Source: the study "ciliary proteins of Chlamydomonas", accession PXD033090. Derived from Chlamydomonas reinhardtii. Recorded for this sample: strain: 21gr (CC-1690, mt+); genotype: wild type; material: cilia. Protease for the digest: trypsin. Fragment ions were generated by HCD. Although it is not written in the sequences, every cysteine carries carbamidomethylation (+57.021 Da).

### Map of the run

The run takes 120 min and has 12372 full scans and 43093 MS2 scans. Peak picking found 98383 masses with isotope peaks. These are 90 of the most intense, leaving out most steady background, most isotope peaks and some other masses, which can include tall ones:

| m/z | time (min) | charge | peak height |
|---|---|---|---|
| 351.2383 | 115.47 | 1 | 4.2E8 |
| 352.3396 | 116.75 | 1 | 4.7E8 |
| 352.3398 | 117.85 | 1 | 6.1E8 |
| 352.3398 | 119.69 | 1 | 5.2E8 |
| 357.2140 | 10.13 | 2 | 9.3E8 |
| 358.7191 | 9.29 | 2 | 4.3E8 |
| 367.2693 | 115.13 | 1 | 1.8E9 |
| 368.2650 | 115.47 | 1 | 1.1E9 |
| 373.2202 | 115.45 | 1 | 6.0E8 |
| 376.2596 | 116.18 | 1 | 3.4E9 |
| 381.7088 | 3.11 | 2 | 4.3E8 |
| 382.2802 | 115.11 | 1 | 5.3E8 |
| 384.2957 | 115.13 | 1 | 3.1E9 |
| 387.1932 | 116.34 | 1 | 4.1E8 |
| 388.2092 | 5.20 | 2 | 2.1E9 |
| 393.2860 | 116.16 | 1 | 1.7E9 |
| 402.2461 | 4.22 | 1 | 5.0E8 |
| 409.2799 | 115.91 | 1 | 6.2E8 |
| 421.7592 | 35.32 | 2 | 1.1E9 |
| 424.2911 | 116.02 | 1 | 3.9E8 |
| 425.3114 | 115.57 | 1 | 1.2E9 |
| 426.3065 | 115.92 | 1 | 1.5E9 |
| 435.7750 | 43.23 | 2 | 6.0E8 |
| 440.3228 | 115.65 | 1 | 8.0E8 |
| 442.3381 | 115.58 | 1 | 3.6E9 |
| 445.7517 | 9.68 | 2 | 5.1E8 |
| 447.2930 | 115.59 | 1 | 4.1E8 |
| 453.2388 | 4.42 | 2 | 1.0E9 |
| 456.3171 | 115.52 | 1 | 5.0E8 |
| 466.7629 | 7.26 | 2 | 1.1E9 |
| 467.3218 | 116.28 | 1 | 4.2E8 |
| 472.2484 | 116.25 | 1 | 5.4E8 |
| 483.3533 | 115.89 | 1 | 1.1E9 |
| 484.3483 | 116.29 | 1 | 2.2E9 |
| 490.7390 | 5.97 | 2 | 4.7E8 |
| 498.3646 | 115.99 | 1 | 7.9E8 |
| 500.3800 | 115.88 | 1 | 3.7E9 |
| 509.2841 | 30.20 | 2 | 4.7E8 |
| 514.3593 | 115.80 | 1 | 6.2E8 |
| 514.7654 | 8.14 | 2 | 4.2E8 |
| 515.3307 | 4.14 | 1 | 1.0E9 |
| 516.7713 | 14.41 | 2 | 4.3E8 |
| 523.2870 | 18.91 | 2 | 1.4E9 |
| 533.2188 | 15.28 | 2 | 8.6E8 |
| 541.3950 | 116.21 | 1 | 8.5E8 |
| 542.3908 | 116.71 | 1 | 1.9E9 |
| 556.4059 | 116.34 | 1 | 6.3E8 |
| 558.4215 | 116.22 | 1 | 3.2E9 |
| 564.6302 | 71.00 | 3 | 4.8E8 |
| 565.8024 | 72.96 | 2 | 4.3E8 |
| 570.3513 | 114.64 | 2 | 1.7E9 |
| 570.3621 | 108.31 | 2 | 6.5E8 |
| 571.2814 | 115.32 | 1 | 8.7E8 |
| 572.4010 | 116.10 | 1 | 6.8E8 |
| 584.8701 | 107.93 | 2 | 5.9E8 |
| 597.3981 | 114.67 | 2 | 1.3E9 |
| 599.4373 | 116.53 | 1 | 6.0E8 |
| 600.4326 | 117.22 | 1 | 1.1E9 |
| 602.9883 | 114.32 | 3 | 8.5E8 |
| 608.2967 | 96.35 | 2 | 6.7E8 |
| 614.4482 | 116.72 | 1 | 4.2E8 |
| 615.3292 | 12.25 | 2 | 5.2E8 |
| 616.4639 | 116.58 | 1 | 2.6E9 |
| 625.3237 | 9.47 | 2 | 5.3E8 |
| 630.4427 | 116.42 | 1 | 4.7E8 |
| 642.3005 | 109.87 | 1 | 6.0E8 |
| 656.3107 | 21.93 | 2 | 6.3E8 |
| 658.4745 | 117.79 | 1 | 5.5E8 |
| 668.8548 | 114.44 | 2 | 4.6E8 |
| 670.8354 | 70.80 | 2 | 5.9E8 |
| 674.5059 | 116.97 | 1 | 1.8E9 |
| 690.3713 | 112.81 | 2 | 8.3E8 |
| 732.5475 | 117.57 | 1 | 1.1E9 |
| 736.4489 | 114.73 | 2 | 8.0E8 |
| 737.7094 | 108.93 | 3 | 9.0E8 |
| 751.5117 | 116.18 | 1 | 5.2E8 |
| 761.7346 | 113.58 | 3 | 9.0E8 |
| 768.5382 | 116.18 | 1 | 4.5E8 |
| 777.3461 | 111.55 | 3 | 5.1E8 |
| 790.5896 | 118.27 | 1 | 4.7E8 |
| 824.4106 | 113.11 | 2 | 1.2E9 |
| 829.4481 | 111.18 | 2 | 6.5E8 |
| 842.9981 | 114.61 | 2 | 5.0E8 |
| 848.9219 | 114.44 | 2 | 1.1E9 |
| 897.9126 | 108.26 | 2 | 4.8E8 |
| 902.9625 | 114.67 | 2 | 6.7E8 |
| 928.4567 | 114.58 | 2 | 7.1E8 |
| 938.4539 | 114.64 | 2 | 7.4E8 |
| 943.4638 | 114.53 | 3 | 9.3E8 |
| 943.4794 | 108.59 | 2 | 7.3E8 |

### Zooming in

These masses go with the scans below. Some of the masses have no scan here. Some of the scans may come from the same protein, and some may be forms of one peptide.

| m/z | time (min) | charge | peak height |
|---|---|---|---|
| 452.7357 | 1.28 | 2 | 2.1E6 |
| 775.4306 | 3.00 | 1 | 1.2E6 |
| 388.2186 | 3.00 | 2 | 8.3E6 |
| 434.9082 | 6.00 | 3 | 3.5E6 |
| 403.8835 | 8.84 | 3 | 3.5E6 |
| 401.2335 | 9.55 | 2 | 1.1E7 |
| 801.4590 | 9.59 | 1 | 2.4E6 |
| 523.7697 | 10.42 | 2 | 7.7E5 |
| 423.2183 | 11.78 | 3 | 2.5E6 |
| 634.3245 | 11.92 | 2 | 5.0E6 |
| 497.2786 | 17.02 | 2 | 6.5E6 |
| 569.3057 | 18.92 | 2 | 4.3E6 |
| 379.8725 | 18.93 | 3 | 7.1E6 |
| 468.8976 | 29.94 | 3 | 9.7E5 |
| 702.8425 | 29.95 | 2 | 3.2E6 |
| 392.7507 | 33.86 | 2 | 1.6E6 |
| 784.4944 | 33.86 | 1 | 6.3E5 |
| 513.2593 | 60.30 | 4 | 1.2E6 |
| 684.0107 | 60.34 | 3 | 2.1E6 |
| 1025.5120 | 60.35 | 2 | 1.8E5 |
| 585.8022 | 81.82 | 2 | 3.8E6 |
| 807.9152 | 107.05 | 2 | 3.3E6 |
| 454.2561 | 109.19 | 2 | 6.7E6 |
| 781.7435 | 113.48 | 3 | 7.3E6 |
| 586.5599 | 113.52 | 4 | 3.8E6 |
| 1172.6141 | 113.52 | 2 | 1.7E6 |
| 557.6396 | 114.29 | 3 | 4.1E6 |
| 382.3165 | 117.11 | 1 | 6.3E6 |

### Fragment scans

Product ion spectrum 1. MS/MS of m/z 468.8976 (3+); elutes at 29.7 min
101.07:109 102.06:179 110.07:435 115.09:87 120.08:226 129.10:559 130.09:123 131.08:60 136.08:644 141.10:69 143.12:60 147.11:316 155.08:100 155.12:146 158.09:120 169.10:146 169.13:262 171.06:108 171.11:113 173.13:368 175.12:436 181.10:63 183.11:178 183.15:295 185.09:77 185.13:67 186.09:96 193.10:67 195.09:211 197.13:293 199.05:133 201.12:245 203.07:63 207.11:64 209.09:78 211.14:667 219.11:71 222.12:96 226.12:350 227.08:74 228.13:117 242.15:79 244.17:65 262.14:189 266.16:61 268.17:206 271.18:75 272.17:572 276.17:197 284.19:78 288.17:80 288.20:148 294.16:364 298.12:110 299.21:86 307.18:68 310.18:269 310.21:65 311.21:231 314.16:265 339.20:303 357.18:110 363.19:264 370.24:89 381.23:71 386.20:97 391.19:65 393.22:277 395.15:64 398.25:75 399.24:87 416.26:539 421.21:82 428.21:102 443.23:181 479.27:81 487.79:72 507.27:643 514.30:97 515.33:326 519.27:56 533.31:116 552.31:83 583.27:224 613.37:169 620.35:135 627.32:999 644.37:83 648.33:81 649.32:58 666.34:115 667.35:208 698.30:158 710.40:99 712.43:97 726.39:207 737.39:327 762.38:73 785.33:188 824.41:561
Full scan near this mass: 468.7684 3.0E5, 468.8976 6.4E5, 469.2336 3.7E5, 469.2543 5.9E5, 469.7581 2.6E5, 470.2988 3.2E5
Top hit: HGVVNLSDGYTDK
Match confidence: 99%
From: Cilia- and flagella-associated protein 251 (CFAP251, A8IRK7)
What each peak is: 136.08: immonium Y, 507.27: b5+, 129.10: y1-H2O+, 110.07: immonium H, 294.16: b3+, 147.11: y1+, 393.22: b4+, 363.19: y3+, 583.27: y5+, 195.09: b2+, 262.14: y2+, 785.33: y7+, 698.30: y6+, 620.35: b6+, 130.09: y1-NH3+, 479.27: a5+, 266.16: a3+
Apparently also in the isolation window: KVAAYDNEVQLR (3+, m/z 469.25): 175.12: y1+, 288.20: y2+, 299.21: b3+, 370.24: b4+, 416.26: y3+, 515.33: y4+, 533.31: b5+, 648.33: b6+, 762.38: b7+

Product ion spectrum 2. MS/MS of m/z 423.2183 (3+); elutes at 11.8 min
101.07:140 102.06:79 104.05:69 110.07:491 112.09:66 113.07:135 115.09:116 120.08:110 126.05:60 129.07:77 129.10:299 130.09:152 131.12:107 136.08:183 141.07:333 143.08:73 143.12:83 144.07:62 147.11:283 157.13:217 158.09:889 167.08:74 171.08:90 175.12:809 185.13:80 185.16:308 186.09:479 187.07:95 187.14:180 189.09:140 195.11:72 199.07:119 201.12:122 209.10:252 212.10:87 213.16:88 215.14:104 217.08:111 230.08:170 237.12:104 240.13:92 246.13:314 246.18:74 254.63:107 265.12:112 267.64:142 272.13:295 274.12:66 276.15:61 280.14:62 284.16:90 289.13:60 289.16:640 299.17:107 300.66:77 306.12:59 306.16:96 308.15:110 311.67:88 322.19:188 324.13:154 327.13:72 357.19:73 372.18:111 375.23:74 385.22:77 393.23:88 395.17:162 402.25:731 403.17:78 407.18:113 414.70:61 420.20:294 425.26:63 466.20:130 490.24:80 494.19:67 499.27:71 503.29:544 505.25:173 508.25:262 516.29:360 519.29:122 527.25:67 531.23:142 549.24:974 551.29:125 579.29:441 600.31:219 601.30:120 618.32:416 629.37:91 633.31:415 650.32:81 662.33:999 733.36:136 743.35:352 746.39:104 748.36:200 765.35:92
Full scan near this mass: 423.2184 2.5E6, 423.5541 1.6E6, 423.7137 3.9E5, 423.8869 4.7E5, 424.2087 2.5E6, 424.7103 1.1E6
Top hit: LAHADAADTLNR
Match confidence: 99%
From: Cilia- and flagella-associated protein 251 (CFAP251, A8IRK7)
What each peak is: 158.09: y1-NH3+, 175.12: y1+, 402.25: y3+, 289.16: y2+, 503.29: y4+, 110.07: immonium H, 579.29: b6+, 618.32: y5+, 272.13: y2-NH3+, 508.25: b5+, 600.31: y5-H2O+, 157.13: a2+, 322.19: b3+, 395.17: int AHAD, 324.13: int HAD, 551.29: a6+, 254.63: b5++, 765.35: b8+, 393.23: b4+, 650.32: b7+, 185.13: b2+, 490.24: b10++, 385.22: y3-NH3+, 300.66: y5-H2O++, 112.09: immonium R-NH3, 280.14: int AHA
Apparently also in the isolation window: NALENMR (2+, m/z 424.21): 186.09: b2+, 299.17: b3+, 306.16: y2+, 420.20: y3+, 549.24: y4+, 662.33: y5+, 733.36: y6+

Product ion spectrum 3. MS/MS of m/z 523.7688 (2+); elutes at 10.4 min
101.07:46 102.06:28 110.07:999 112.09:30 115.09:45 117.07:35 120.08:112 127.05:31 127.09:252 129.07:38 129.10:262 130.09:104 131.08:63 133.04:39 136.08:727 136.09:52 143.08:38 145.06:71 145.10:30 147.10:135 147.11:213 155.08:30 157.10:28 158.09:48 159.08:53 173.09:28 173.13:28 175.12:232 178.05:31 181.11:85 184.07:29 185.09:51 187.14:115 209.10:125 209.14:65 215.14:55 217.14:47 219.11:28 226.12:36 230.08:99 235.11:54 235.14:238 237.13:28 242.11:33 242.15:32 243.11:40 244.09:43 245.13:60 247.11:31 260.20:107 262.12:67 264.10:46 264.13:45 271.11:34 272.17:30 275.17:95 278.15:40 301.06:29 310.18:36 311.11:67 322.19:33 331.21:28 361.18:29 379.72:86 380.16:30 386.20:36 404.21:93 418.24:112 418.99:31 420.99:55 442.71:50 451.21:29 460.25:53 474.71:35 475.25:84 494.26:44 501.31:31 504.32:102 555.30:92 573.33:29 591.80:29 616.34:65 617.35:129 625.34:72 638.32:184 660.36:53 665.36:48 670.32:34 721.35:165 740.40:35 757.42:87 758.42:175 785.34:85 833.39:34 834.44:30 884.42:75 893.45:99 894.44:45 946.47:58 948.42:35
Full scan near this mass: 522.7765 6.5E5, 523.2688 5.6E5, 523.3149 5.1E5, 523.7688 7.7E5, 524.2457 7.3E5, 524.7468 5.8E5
Top hit: not identified
Several fragments fit a peptide of similar m/z: VYM[Oxidation]YAEGAK (2+, m/z 524.24): 147.11: y1+, 275.17: y3+, 404.21: y4+, 475.25: y5+, 638.32: y6+, 948.42: y8+

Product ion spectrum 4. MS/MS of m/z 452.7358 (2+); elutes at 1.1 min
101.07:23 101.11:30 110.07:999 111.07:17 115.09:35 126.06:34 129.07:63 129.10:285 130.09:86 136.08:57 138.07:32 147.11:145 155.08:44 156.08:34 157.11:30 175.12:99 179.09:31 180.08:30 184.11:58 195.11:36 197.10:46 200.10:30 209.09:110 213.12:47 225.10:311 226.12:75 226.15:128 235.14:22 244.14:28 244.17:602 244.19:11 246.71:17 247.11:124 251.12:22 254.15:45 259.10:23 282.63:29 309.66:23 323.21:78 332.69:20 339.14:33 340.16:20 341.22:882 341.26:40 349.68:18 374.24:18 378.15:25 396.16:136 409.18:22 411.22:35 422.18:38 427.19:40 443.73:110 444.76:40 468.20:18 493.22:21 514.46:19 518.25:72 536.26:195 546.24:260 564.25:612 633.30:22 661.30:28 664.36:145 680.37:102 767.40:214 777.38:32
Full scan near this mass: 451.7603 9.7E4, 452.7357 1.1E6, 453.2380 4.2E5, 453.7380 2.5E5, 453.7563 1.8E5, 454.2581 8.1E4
Top hit: HSGGGPAPPK
Match confidence: 99%
From: Microtubule-associated protein EB1 (CHLRE_17g741200v5, Q84TR5)
What each peak is: 110.07: immonium H, 341.22: y3+, 564.25: b7+, 244.17: y2+, 225.10: b2+, 129.10: y1-H2O+, 546.24: b7-H2O+, 767.40: y9+, 536.26: a7+, 147.11: y1+, 396.16: b5+, 226.15: y2-H2O+, 247.11: b6++, 443.73: precursor-H2O++, 680.37: y8+, 130.09: y1-NH3+, 323.21: y3-H2O+, 226.12: int GPA, 197.10: a2+, 155.08: int GP, 195.11: int PP, 339.14: b4+, 101.11: immonium K, 282.63: b7++, 661.30: b8+, 378.15: b5-H2O+, 259.10: int SGGG, 493.22: b6+

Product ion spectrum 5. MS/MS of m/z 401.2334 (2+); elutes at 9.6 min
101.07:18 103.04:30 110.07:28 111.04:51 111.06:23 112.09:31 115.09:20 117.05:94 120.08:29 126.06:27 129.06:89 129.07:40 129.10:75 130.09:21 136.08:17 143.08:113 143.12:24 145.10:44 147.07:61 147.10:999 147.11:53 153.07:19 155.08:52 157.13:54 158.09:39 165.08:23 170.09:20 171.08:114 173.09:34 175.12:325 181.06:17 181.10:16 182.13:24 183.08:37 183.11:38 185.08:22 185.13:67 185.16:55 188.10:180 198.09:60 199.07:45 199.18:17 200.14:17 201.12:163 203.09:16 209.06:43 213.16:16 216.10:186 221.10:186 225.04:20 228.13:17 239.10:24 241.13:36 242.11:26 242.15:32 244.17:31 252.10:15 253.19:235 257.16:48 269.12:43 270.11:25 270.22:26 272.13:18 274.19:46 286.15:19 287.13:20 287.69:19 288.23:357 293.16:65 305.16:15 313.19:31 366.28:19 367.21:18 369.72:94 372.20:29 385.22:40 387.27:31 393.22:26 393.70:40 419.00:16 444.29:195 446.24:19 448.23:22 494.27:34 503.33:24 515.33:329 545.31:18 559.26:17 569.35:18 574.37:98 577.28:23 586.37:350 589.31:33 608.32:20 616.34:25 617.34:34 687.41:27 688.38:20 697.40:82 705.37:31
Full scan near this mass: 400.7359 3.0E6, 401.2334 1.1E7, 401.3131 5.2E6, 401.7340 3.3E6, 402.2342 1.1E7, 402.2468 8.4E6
Top hit: NTAAGLVR
Match confidence: 99%
From: Cilia- and flagella-associated protein 251 (CFAP251, A8IRK7)
What each peak is: 586.37: y6+, 515.33: y5+, 175.12: y1+, 444.29: y4+, 216.10: b2+, 188.10: a2+, 198.09: b2-H2O+, 257.16: y2-NH3+, 274.19: y2+, 199.07: b2-NH3+, 269.12: b3-H2O+, 158.09: y1-NH3+, 242.15: int AGL, 112.09: immonium R-NH3, 387.27: y3+, 313.19: int AAGL, 270.11: b3-NH3+, 287.13: b3+, 569.35: y6-NH3+

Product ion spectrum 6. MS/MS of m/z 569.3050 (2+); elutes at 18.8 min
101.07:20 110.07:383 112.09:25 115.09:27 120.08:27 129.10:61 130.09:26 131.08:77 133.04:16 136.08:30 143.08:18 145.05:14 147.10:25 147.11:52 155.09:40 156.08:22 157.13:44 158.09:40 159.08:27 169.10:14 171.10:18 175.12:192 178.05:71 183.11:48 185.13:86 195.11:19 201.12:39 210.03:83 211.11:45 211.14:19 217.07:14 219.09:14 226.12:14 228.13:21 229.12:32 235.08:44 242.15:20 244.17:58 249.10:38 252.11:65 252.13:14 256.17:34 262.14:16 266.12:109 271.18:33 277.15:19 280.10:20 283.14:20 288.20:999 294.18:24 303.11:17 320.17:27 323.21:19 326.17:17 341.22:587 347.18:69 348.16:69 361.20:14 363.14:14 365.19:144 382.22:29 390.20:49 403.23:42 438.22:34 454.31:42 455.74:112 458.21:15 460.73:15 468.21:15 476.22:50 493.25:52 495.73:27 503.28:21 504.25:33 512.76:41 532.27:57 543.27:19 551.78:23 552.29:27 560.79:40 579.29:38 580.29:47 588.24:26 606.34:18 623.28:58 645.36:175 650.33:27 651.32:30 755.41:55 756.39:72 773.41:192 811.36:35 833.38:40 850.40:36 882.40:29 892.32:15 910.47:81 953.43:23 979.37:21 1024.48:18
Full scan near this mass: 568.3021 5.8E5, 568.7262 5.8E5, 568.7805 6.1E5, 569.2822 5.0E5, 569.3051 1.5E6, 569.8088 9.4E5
Top hit: LNHQLEDLR
Match confidence: 99%
From: Microtubule-associated protein EB1 (CHLRE_17g741200v5, Q84TR5)
What each peak is: 288.20: y2+, 110.07: immonium H, 175.12: y1+, 773.41: y6+, 645.36: y5+, 365.19: b3+, 455.74: y7++, 266.12: int HQ, 910.47: y7+, 756.39: y6-NH3+, 347.18: b3-H2O+, 348.16: b3-NH3+, 252.11: int NH, 532.27: y4+, 755.41: y6-H2O+, 493.25: b4+, 476.22: b4-NH3+, 211.11: b2-NH3+, 403.23: y3+, 512.76: y8++, 833.38: b7-NH3+, 158.09: y1-NH3+, 560.79: precursor-NH3++, 201.12: int DL-CO, 850.40: b7+, 504.25: y8-NH3++, 271.18: y2-NH3+, 229.12: int DL, 112.09: immonium R-NH3, 228.13: b2+, 242.15: int QL, 101.07: immonium Q, 606.34: b5+

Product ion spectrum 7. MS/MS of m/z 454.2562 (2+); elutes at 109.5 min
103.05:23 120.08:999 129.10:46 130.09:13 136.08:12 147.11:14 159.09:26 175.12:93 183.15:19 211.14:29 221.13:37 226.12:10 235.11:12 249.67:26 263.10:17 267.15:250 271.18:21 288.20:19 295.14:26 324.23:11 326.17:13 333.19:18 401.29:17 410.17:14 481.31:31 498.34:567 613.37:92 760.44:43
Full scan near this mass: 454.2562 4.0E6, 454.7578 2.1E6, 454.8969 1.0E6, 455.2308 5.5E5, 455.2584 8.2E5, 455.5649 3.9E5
Top hit: FFDPLLR
Match confidence: 99%
From: Cilia- and flagella-associated protein 251 (CFAP251, A8IRK7)
What each peak is: 120.08: immonium F, 498.34: y4+, 267.15: a2+, 175.12: y1+, 613.37: y5+, 760.44: y6+, 481.31: y4-NH3+, 211.14: int PL, 295.14: b2+, 249.67: y4++, 271.18: y2-NH3+, 288.20: y2+, 183.15: int PL-CO, 401.29: y3+, 263.10: int FD, 410.17: b3+, 326.17: int DPL, 235.11: int FD-CO, 324.23: int PLL

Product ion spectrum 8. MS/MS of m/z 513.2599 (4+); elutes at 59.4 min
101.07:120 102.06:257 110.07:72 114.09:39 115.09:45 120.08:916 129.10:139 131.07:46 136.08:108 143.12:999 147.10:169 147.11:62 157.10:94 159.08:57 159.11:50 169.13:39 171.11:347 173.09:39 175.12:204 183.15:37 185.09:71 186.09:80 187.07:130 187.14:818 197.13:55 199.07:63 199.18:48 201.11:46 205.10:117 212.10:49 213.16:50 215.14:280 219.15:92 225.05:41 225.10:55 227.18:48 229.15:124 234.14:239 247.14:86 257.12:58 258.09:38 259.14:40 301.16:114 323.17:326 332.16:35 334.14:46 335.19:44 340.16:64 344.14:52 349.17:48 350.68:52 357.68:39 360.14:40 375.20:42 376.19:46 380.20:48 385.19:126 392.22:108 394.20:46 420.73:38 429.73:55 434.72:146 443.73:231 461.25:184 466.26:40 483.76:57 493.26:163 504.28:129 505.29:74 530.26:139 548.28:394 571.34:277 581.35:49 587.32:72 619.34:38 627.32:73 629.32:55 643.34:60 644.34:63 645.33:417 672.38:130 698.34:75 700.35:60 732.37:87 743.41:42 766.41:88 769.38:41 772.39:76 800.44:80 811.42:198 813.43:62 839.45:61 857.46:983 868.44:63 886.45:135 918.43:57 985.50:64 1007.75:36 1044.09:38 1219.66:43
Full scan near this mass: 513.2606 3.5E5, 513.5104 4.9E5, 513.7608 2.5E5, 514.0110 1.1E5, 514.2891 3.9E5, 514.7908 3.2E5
Top hit: SHHGPIASVVFGESPSGQTR
Match confidence: 99%
From: Cilia- and flagella-associated protein 251 (CFAP251, A8IRK7)
What each peak is: 120.08: immonium F, 645.33: y6+, 548.28: y5+, 323.17: y6++, 102.06: immonium E, 443.73: b9++, 175.12: y1+, 461.25: y4+, 493.26: b10++, 434.72: b9-H2O++, 886.45: b9+, 385.19: b8-H2O++, 101.07: immonium Q, 732.37: y7+, 627.32: y6-H2O+, 110.07: immonium H, 868.44: b9-H2O+, 700.35: b7+, 918.43: y9+, 225.10: b2+, 629.32: b6+, 350.68: b7++, 344.14: b3-H2O+, 394.20: b8++, 334.14: int FGE, 769.38: b8-H2O+, 259.14: y2-NH3+, 357.68: y7-H2O++

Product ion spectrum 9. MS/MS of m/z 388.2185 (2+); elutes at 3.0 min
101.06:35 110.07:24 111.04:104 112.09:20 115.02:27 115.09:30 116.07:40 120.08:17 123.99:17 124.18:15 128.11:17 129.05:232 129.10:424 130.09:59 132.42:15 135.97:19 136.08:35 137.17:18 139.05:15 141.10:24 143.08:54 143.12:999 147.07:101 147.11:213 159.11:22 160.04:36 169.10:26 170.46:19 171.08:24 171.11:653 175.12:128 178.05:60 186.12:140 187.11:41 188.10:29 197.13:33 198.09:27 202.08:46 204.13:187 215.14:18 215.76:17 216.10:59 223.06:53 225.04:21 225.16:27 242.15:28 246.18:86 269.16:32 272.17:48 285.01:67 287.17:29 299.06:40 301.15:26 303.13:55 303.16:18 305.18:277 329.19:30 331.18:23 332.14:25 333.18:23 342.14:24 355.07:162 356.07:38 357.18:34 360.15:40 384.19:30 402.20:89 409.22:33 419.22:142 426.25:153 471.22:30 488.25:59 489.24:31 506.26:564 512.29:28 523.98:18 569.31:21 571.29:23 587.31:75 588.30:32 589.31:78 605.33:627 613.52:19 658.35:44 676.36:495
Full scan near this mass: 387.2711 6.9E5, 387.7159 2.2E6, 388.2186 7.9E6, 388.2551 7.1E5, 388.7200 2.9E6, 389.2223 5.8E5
Top hit: VAVSNTGK
Match confidence: 99%
From: Cilia- and flagella-associated protein 251 (CFAP251, A8IRK7)
What each peak is: 143.12: a2+, 171.11: b2+, 605.33: y6+, 506.26: y5+, 676.36: y7+, 129.10: y1-H2O+, 305.18: y3+, 147.11: y1+, 204.13: y2+, 419.22: y4+, 186.12: y2-H2O+, 402.20: y4-NH3+, 587.31: y6-H2O+, 488.25: y5-H2O+, 130.09: y1-NH3+, 216.10: int NT, 303.13: int SNT, 202.08: int SN, 658.35: y7-H2O+, 187.11: y2-NH3+, 360.15: int SNTG, 588.30: y6-NH3+, 287.17: y3-H2O+, 188.10: int NT-CO, 198.09: int NT-H2O, 301.15: int VSN, 303.16: y6++

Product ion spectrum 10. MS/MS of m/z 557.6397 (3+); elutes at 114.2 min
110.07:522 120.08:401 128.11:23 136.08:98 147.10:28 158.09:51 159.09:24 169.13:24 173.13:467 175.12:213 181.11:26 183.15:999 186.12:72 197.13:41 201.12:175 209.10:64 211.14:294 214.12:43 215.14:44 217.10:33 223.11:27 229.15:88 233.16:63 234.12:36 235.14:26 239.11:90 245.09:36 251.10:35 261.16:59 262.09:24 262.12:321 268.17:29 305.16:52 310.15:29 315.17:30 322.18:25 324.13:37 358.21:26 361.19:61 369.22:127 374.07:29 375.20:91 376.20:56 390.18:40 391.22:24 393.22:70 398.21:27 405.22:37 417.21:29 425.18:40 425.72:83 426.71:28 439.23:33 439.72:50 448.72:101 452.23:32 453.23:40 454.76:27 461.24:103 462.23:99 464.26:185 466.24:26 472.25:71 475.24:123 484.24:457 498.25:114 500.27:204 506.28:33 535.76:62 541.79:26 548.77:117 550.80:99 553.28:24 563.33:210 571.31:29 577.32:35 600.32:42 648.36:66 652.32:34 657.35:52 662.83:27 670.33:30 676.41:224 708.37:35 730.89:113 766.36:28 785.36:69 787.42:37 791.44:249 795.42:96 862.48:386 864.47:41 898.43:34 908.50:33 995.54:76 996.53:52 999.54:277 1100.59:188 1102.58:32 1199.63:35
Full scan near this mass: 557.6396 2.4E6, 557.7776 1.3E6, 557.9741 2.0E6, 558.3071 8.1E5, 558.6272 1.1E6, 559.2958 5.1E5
Top hit: PLFNVTHADIVAAFR
Match confidence: 99%
From: Cilia- and flagella-associated protein 251 (CFAP251, A8IRK7)
What each peak is: 183.15: a2+, 110.07: immonium H, 173.13: int VT-CO, 120.08: immonium F, 862.48: y8+, 262.12: int FN, 211.14: b2+, 999.54: y9+, 791.44: y7+, 676.41: y6+, 175.12: y1+, 563.33: y5+, 500.27: y9++, 1100.59: y10+, 464.26: y4+, 201.12: int VT, 498.25: b9++, 730.89: y13++, 550.80: y10++, 375.20: int LFN, 239.11: int TH, 186.12: int NV-CO, 472.25: b4+, 393.22: y3+, 209.10: int HA, 233.16: int LF-CO, 361.19: int FNV, 261.16: int LF, 376.20: y3-NH3+, 305.16: y2-NH3+, 657.35: y12++, 158.09: y1-NH3+, 214.12: int NV, 600.32: y11++, 425.18: int THAD, 787.42: y14++, 324.13: int HAD, 405.22: b7++, 234.12: int FN-CO, 315.17: int NVT, 310.15: int THA, 358.21: b3+, 541.79: y10-H2O++, 181.11: int HA-CO, 322.18: y2+

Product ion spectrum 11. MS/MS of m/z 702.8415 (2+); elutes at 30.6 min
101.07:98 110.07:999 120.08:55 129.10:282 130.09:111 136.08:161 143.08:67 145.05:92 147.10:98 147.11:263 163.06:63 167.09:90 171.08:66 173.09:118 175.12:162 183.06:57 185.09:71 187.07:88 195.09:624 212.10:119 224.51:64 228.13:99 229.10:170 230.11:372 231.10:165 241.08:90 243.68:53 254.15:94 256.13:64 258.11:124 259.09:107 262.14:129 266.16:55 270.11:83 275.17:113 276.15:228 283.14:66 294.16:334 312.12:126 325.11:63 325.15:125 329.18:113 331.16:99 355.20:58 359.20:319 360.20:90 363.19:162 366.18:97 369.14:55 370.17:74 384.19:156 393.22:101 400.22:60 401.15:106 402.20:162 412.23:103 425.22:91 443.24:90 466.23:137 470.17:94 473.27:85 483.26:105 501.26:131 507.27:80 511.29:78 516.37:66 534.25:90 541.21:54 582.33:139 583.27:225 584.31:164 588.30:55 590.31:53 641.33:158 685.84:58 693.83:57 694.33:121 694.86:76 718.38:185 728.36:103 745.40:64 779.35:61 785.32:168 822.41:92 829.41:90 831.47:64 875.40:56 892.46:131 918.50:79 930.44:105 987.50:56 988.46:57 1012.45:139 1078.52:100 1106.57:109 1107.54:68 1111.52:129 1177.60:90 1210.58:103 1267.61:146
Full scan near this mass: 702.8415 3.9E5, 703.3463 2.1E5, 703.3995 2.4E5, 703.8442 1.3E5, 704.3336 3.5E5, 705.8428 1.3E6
Same neutral mass as scan 1, at another charge. Recurring here: that scan's b3+, b4+, b5+, y1+, y2+, y3+, y5+ and y7+.
Top hit: HGVVNLSDGYTDK
Match confidence: 99%
From: Cilia- and flagella-associated protein 251 (CFAP251, A8IRK7)
What each peak is: 110.07: immonium H, 195.09: b2+, 294.16: b3+, 129.10: y1-H2O+, 147.11: y1+, 276.15: b3-H2O+, 583.27: y5+, 785.32: y7+, 363.19: y3+, 136.08: immonium Y, 1267.61: y12+, 1012.45: y9+, 1111.52: y10+, 262.14: y2+, 694.33: precursor-NH3++, 130.09: y1-NH3+, 1210.58: y11+, 393.22: b4+, 822.41: b8+, 167.09: a2+, 507.27: b5+, 693.83: precursor-H2O++, 266.16: a3+

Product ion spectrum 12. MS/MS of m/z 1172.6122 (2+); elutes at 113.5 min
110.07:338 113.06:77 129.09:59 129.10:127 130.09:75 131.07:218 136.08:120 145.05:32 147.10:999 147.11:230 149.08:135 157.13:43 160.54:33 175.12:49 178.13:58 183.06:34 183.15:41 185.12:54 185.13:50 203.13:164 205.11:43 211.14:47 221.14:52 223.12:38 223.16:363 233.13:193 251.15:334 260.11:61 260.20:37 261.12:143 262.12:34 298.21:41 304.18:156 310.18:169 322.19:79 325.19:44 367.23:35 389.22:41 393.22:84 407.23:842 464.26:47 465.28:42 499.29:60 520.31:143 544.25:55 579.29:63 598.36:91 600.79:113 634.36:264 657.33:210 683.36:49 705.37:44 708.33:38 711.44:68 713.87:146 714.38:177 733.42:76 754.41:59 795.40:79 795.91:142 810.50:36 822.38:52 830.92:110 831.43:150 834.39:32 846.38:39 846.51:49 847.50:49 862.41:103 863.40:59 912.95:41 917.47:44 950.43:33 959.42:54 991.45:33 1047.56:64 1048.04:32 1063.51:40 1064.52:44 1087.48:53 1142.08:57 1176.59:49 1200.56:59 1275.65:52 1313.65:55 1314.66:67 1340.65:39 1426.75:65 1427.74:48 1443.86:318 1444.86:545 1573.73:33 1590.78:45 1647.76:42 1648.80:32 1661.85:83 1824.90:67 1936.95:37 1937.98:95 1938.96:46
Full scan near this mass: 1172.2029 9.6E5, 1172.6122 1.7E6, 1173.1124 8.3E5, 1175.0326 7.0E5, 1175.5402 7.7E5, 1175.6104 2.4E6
Top hit: unknown

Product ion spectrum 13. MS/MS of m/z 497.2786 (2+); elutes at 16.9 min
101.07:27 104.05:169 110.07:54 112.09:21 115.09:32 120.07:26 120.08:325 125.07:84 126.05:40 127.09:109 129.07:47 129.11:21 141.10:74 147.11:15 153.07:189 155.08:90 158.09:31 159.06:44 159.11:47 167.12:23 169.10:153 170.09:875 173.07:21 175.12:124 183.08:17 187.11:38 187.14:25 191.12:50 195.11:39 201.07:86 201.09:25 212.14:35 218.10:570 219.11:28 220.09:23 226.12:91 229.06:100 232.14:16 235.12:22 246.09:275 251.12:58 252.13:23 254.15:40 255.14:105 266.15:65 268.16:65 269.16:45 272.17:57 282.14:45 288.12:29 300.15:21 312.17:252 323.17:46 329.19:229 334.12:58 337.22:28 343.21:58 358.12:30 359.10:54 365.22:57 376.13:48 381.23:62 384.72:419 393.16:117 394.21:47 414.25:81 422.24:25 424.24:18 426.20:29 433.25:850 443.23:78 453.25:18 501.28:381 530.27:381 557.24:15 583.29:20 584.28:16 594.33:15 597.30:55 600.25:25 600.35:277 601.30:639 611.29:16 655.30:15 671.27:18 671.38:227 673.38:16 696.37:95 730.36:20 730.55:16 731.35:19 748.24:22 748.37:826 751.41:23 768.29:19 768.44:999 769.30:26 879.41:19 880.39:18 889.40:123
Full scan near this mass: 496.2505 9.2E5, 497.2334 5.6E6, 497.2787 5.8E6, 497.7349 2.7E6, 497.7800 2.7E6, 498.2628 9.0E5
Top hit: AGPPAVSAAPR
Match confidence: 99%
From: Microtubule-associated protein EB1 (CHLRE_17g741200v5, Q84TR5)
What each peak is: 768.44: y8+, 433.25: y9++, 384.72: y8++, 501.28: y5+, 600.35: y6+, 671.38: y7+, 175.12: y1+, 255.14: y2-NH3+, 226.12: b3+, 414.25: y4+, 266.15: int PPA, 268.16: int PAV, 343.21: y3+, 365.22: int PPAV, 272.17: y2+, 129.07: b2+, 394.21: b5+, 323.17: b4+, 158.09: y1-NH3+, 101.07: a2+, 751.41: y8-NH3+, 252.13: int GPP, 129.11: immonium R, 112.09: immonium R-NH3, 424.24: y9-H2O++, 453.25: y10-NH3++
Apparently also in the isolation window: NMFASNPGR (2+, m/z 497.23): 232.14: y2+, 246.09: b2+, 329.19: y3+, 393.16: b3+, 443.23: y4+, 530.27: y5+, 601.30: y6+, 748.37: y7+, 879.41: y8+

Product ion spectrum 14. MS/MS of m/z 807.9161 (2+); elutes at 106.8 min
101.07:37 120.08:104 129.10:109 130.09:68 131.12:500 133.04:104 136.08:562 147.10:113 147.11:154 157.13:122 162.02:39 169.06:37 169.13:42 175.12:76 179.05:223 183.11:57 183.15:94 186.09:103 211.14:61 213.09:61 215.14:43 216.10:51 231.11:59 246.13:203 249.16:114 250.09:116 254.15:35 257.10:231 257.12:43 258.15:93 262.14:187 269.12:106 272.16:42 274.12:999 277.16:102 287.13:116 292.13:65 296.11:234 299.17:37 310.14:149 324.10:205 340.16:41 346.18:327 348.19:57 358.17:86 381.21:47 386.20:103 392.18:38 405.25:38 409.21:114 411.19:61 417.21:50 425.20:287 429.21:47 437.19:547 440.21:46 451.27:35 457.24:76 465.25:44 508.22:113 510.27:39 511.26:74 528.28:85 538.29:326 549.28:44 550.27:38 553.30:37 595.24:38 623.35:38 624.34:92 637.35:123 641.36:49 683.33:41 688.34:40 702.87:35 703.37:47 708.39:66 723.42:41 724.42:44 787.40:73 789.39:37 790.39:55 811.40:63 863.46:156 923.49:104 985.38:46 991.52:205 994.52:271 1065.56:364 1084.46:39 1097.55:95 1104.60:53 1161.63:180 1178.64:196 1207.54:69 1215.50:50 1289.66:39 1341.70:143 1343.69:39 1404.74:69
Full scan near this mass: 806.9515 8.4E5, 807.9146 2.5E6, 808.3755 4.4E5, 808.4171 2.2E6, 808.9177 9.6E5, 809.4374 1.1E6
Top hit: ICYLAANTAVIYDK
Match confidence: 99%
From: Cilia- and flagella-associated protein 251 (CFAP251, A8IRK7)
What each peak is: 274.12: b2+, 136.08: immonium Y, 437.19: b3+, 1065.56: y10+, 538.29: y4+, 425.20: y3+, 994.52: y9+, 296.11: int CY-CO, 324.10: int CY, 246.13: a2+, 1178.64: y11+, 262.14: y2+, 1161.63: y11-NH3+, 147.11: y1+, 1341.70: y12+, 637.35: y5+, 287.13: int ANT, 249.16: int YL-CO, 508.22: int CYLA, 129.10: y1-H2O+, 269.12: int ANT-H2O, 133.04: immonium C(cam), 923.49: y8+, 186.09: int AN, 386.20: int NTAV, 277.16: int YL, 358.17: int AANT, 130.09: y1-NH3+, 708.39: y6+, 348.19: int YLA, 216.10: int NT, 257.12: int AAN, 272.16: int TAV, 550.27: b4+, 392.18: int IYD, 254.15: int TAV-H2O

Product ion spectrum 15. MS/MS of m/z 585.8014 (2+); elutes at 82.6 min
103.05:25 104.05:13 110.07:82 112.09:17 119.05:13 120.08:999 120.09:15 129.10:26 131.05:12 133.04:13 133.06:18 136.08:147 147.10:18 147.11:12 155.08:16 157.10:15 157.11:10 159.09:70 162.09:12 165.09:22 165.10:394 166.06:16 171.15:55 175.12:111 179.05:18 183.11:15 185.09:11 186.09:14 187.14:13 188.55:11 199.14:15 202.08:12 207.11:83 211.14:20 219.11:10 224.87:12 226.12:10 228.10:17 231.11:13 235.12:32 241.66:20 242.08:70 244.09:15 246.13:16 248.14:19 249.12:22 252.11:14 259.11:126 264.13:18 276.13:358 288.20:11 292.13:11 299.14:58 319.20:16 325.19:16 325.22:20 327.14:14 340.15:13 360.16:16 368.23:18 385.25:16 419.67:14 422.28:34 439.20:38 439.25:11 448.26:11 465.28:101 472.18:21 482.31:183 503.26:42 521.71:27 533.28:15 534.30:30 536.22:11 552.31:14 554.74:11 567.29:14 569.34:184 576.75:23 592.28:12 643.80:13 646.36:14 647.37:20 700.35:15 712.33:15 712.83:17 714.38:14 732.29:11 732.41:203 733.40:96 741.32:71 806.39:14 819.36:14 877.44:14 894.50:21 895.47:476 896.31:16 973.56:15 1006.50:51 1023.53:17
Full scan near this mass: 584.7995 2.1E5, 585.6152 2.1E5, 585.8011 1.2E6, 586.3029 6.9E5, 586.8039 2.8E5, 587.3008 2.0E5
Top hit: FQYYSPPLR
Match confidence: 99%
From: Cilia- and flagella-associated protein 251 (CFAP251, A8IRK7)
What each peak is: 120.08: immonium F, 895.47: y7+, 276.13: b2+, 732.41: y6+, 569.34: y5+, 482.31: y4+, 136.08: immonium Y, 259.11: b2-NH3+, 175.12: y1+, 465.28: y4-NH3+, 299.14: int YY-CO, 1006.50: y8-NH3+, 503.26: y8-H2O++, 439.20: b3+, 211.14: int PL, 241.66: y4++, 248.14: a2+, 264.13: int QY-CO, 368.23: y3-NH3+, 112.09: immonium R-NH3, 1023.53: y8+, 385.25: y3+, 157.10: int SP-CO, 327.14: int YY, 552.31: y5-NH3+, 185.09: int SP, 288.20: y2+, 292.13: int QY, 157.11: y1-H2O+

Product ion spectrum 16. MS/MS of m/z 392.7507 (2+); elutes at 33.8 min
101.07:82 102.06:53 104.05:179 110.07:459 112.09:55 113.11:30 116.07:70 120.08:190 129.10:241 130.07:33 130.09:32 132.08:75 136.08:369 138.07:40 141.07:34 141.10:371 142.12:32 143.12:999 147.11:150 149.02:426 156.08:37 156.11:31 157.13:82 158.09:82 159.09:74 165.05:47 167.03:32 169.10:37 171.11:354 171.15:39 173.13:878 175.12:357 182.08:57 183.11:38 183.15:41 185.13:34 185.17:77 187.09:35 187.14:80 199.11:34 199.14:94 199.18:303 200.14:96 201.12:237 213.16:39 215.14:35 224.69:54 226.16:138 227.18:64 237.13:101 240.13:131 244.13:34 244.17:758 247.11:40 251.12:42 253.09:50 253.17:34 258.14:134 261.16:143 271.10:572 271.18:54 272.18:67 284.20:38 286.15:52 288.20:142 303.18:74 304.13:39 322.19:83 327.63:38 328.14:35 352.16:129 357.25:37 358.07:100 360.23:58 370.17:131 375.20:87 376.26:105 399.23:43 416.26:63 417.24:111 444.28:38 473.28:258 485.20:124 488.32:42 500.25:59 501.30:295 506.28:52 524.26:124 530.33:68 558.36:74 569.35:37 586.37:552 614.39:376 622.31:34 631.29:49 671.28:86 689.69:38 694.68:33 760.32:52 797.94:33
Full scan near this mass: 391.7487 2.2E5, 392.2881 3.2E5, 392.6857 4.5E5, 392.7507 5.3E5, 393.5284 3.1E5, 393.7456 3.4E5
Top hit: AVIGSLPK
Match confidence: 99%
From: ATP-grasp domain-containing protein (CHLRE_13g582800v5, A0A2K3D0I5)
What each peak is: 143.12: a2+, 244.17: y2+, 614.39: y6+, 171.11: b2+, 501.30: y5+, 129.10: y1-H2O+, 147.11: y1+, 226.16: y2-H2O+, 258.14: int IGS, 240.13: int IGS-H2O, 284.20: b3+, 444.28: y4+, 357.25: y3+, 130.09: y1-NH3+

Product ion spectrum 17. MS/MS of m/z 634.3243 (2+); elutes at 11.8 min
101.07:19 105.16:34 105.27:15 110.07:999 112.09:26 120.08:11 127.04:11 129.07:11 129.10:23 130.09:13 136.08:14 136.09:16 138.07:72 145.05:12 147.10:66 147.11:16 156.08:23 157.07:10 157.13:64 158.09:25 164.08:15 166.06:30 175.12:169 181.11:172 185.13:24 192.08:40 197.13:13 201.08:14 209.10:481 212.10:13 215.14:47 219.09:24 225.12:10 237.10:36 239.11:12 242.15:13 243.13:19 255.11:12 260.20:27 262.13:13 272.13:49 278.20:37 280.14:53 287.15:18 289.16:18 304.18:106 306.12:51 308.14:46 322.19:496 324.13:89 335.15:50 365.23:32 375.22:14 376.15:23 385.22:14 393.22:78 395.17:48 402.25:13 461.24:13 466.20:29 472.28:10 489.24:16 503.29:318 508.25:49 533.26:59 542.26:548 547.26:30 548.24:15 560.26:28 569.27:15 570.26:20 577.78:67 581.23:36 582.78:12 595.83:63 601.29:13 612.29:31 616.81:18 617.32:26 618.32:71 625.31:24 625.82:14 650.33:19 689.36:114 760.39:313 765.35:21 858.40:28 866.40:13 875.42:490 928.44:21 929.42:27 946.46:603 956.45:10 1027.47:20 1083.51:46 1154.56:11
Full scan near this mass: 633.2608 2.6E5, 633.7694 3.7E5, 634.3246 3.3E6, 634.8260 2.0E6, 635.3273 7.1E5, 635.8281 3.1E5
The same neutral mass as scan 2, at another charge and at about the same time. Shared peaks include that scan's b5+, b7+, b8+, y1+, y2+, y3+, y4+ and y5+.
Top hit: LAHADAADTLNR
Match confidence: 99%
From: Cilia- and flagella-associated protein 251 (CFAP251, A8IRK7)
What each peak is: 110.07: immonium H, 946.46: y9+, 542.26: y10++, 322.19: b3+, 875.42: y8+, 209.10: int AH, 503.29: y4+, 760.39: y7+, 181.11: int AH-CO, 175.12: y1+, 689.36: y6+, 304.18: b3-H2O+, 324.13: int HAD, 393.22: b4+, 618.32: y5+, 577.78: y11++, 157.13: a2+, 533.26: y10-H2O++, 280.14: int AHA, 508.25: b5+, 272.13: y2-NH3+, 395.17: int AHAD, 215.14: int TL, 1083.51: y10+, 365.23: a4+, 858.40: y8-NH3+, 929.42: y9-NH3+, 112.09: immonium R-NH3, 158.09: y1-NH3+, 185.13: b2+, 765.35: b8+, 928.44: y9-H2O+, 650.33: b7+, 289.16: y2+, 569.27: y11-NH3++, 385.22: y3-NH3+, 601.29: y5-NH3+, 197.13: int TL-H2O, 402.25: y3+, 866.40: b9+, 1154.56: y11+

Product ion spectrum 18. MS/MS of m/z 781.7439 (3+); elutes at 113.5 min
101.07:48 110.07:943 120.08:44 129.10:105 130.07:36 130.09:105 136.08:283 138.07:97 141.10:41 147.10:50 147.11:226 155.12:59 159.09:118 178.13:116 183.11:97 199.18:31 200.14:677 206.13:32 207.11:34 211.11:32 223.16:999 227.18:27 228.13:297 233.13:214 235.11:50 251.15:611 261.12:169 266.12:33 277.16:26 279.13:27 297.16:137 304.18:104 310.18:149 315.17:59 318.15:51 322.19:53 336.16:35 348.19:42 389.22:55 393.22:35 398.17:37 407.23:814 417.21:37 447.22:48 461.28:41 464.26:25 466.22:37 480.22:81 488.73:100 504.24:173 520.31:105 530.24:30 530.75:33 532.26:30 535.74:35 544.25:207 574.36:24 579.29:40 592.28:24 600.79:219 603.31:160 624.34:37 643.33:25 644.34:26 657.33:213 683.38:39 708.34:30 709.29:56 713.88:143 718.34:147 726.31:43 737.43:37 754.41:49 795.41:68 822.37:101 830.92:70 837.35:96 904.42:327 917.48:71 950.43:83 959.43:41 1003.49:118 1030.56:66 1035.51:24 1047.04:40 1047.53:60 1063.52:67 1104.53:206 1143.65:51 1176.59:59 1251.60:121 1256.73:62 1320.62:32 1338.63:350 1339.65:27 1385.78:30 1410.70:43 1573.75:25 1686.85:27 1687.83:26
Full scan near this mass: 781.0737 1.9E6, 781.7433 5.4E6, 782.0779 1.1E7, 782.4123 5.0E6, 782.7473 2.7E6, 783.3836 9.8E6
Top hit: HIAAADENHQLLLYAYLPYK
Match confidence: 99%
From: Cilia- and flagella-associated protein 251 (CFAP251, A8IRK7)
What each peak is: 223.16: a2+, 110.07: immonium H, 407.23: y3+, 251.15: b2+, 136.08: immonium Y, 147.11: y1+, 600.79: b11++, 233.13: int PY-CO, 657.33: b12++, 544.25: b10++, 261.12: int PY, 310.18: y2+, 713.88: b13++, 520.31: y4+, 129.10: y1-H2O+, 130.09: y1-NH3+, 304.18: b3-H2O+, 822.37: b8+, 480.22: b9++, 917.48: y7+, 830.92: b15++, 795.41: b14++, 1030.56: y8+, 1256.73: y10+, 1047.53: y18++ isotope, 389.22: y3-H2O+, 322.19: b3+, 1143.65: y9+, 235.11: int YA, 754.41: y6+, 101.07: immonium Q, 348.19: int LYA, 461.28: int LLYA, 959.43: b9+, 1047.04: y18++, 579.29: b6+, 683.38: y5+, 398.17: int YAY, 393.22: b4+, 535.74: b10-NH3++, 207.11: int YA-CO, 266.12: int HQ, 199.18: int LL-CO, 708.34: b7+, 227.18: int LL, 277.16: int LY, 464.26: b5+, 592.28: b11-NH3++

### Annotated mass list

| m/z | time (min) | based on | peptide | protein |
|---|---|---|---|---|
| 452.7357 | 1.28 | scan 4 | HSGGGPAPPK | Microtubule-associated protein EB1 (Q84TR5) |
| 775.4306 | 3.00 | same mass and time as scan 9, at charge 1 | VAVSNTGK | CFAP251 |
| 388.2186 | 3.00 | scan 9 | VAVSNTGK | CFAP251 |
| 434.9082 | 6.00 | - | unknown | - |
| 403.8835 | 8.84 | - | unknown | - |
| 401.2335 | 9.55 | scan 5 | NTAAGLVR | CFAP251 |
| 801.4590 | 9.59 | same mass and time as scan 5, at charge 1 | NTAAGLVR | CFAP251 |
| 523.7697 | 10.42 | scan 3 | unknown | - |
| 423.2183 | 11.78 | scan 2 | LAHADAADTLNR | CFAP251 |
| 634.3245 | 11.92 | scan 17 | LAHADAADTLNR | CFAP251 |
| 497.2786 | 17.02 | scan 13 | AGPPAVSAAPR | Microtubule-associated protein EB1 (Q84TR5) |
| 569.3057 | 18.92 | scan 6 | LNHQLEDLR | Microtubule-associated protein EB1 (Q84TR5) |
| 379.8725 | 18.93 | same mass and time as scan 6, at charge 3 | LNHQLEDLR | Microtubule-associated protein EB1 (Q84TR5) |
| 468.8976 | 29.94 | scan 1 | HGVVNLSDGYTDK | CFAP251 |
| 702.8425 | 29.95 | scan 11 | HGVVNLSDGYTDK | CFAP251 |
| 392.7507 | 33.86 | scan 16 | AVIGSLPK | ATP-grasp domain-containing protein (A0A2K3D0I5) |
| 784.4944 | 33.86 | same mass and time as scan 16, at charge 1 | AVIGSLPK | ATP-grasp domain-containing protein (A0A2K3D0I5) |
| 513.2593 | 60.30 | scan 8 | SHHGPIASVVFGESPSGQTR | CFAP251 |
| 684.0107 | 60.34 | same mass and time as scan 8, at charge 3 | SHHGPIASVVFGESPSGQTR | CFAP251 |
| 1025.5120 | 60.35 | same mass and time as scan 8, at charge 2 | SHHGPIASVVFGESPSGQTR | CFAP251 |
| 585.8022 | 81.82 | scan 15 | FQYYSPPLR | CFAP251 |
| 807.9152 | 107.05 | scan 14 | ICYLAANTAVIYDK | CFAP251 |
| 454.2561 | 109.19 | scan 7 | FFDPLLR | CFAP251 |
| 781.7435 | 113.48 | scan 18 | HIAAADENHQLLLYAYLPYK | CFAP251 |
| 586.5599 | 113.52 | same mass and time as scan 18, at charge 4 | HIAAADENHQLLLYAYLPYK | CFAP251 |
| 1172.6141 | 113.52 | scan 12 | unknown | - |
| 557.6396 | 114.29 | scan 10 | PLFNVTHADIVAAFR | CFAP251 |
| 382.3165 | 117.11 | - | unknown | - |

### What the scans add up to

- Scans 1, 2, 5, 7, 8, 9, 10, 11, 14, 15, 17 and 18: 10 peptides of Cilia- and flagella-associated protein 251 (CFAP251, A8IRK7). These scans cover residues 22-48, 204-212, 297-303, 329-340, 463-498, 511-530 and 721-735 of its 815 residues.
- Scans 4, 6 and 13: 3 peptides of Microtubule-associated protein EB1 (CHLRE_17g741200v5, Q84TR5). These scans cover residues 145-154, 160-170 and 196-204 of its 280 residues.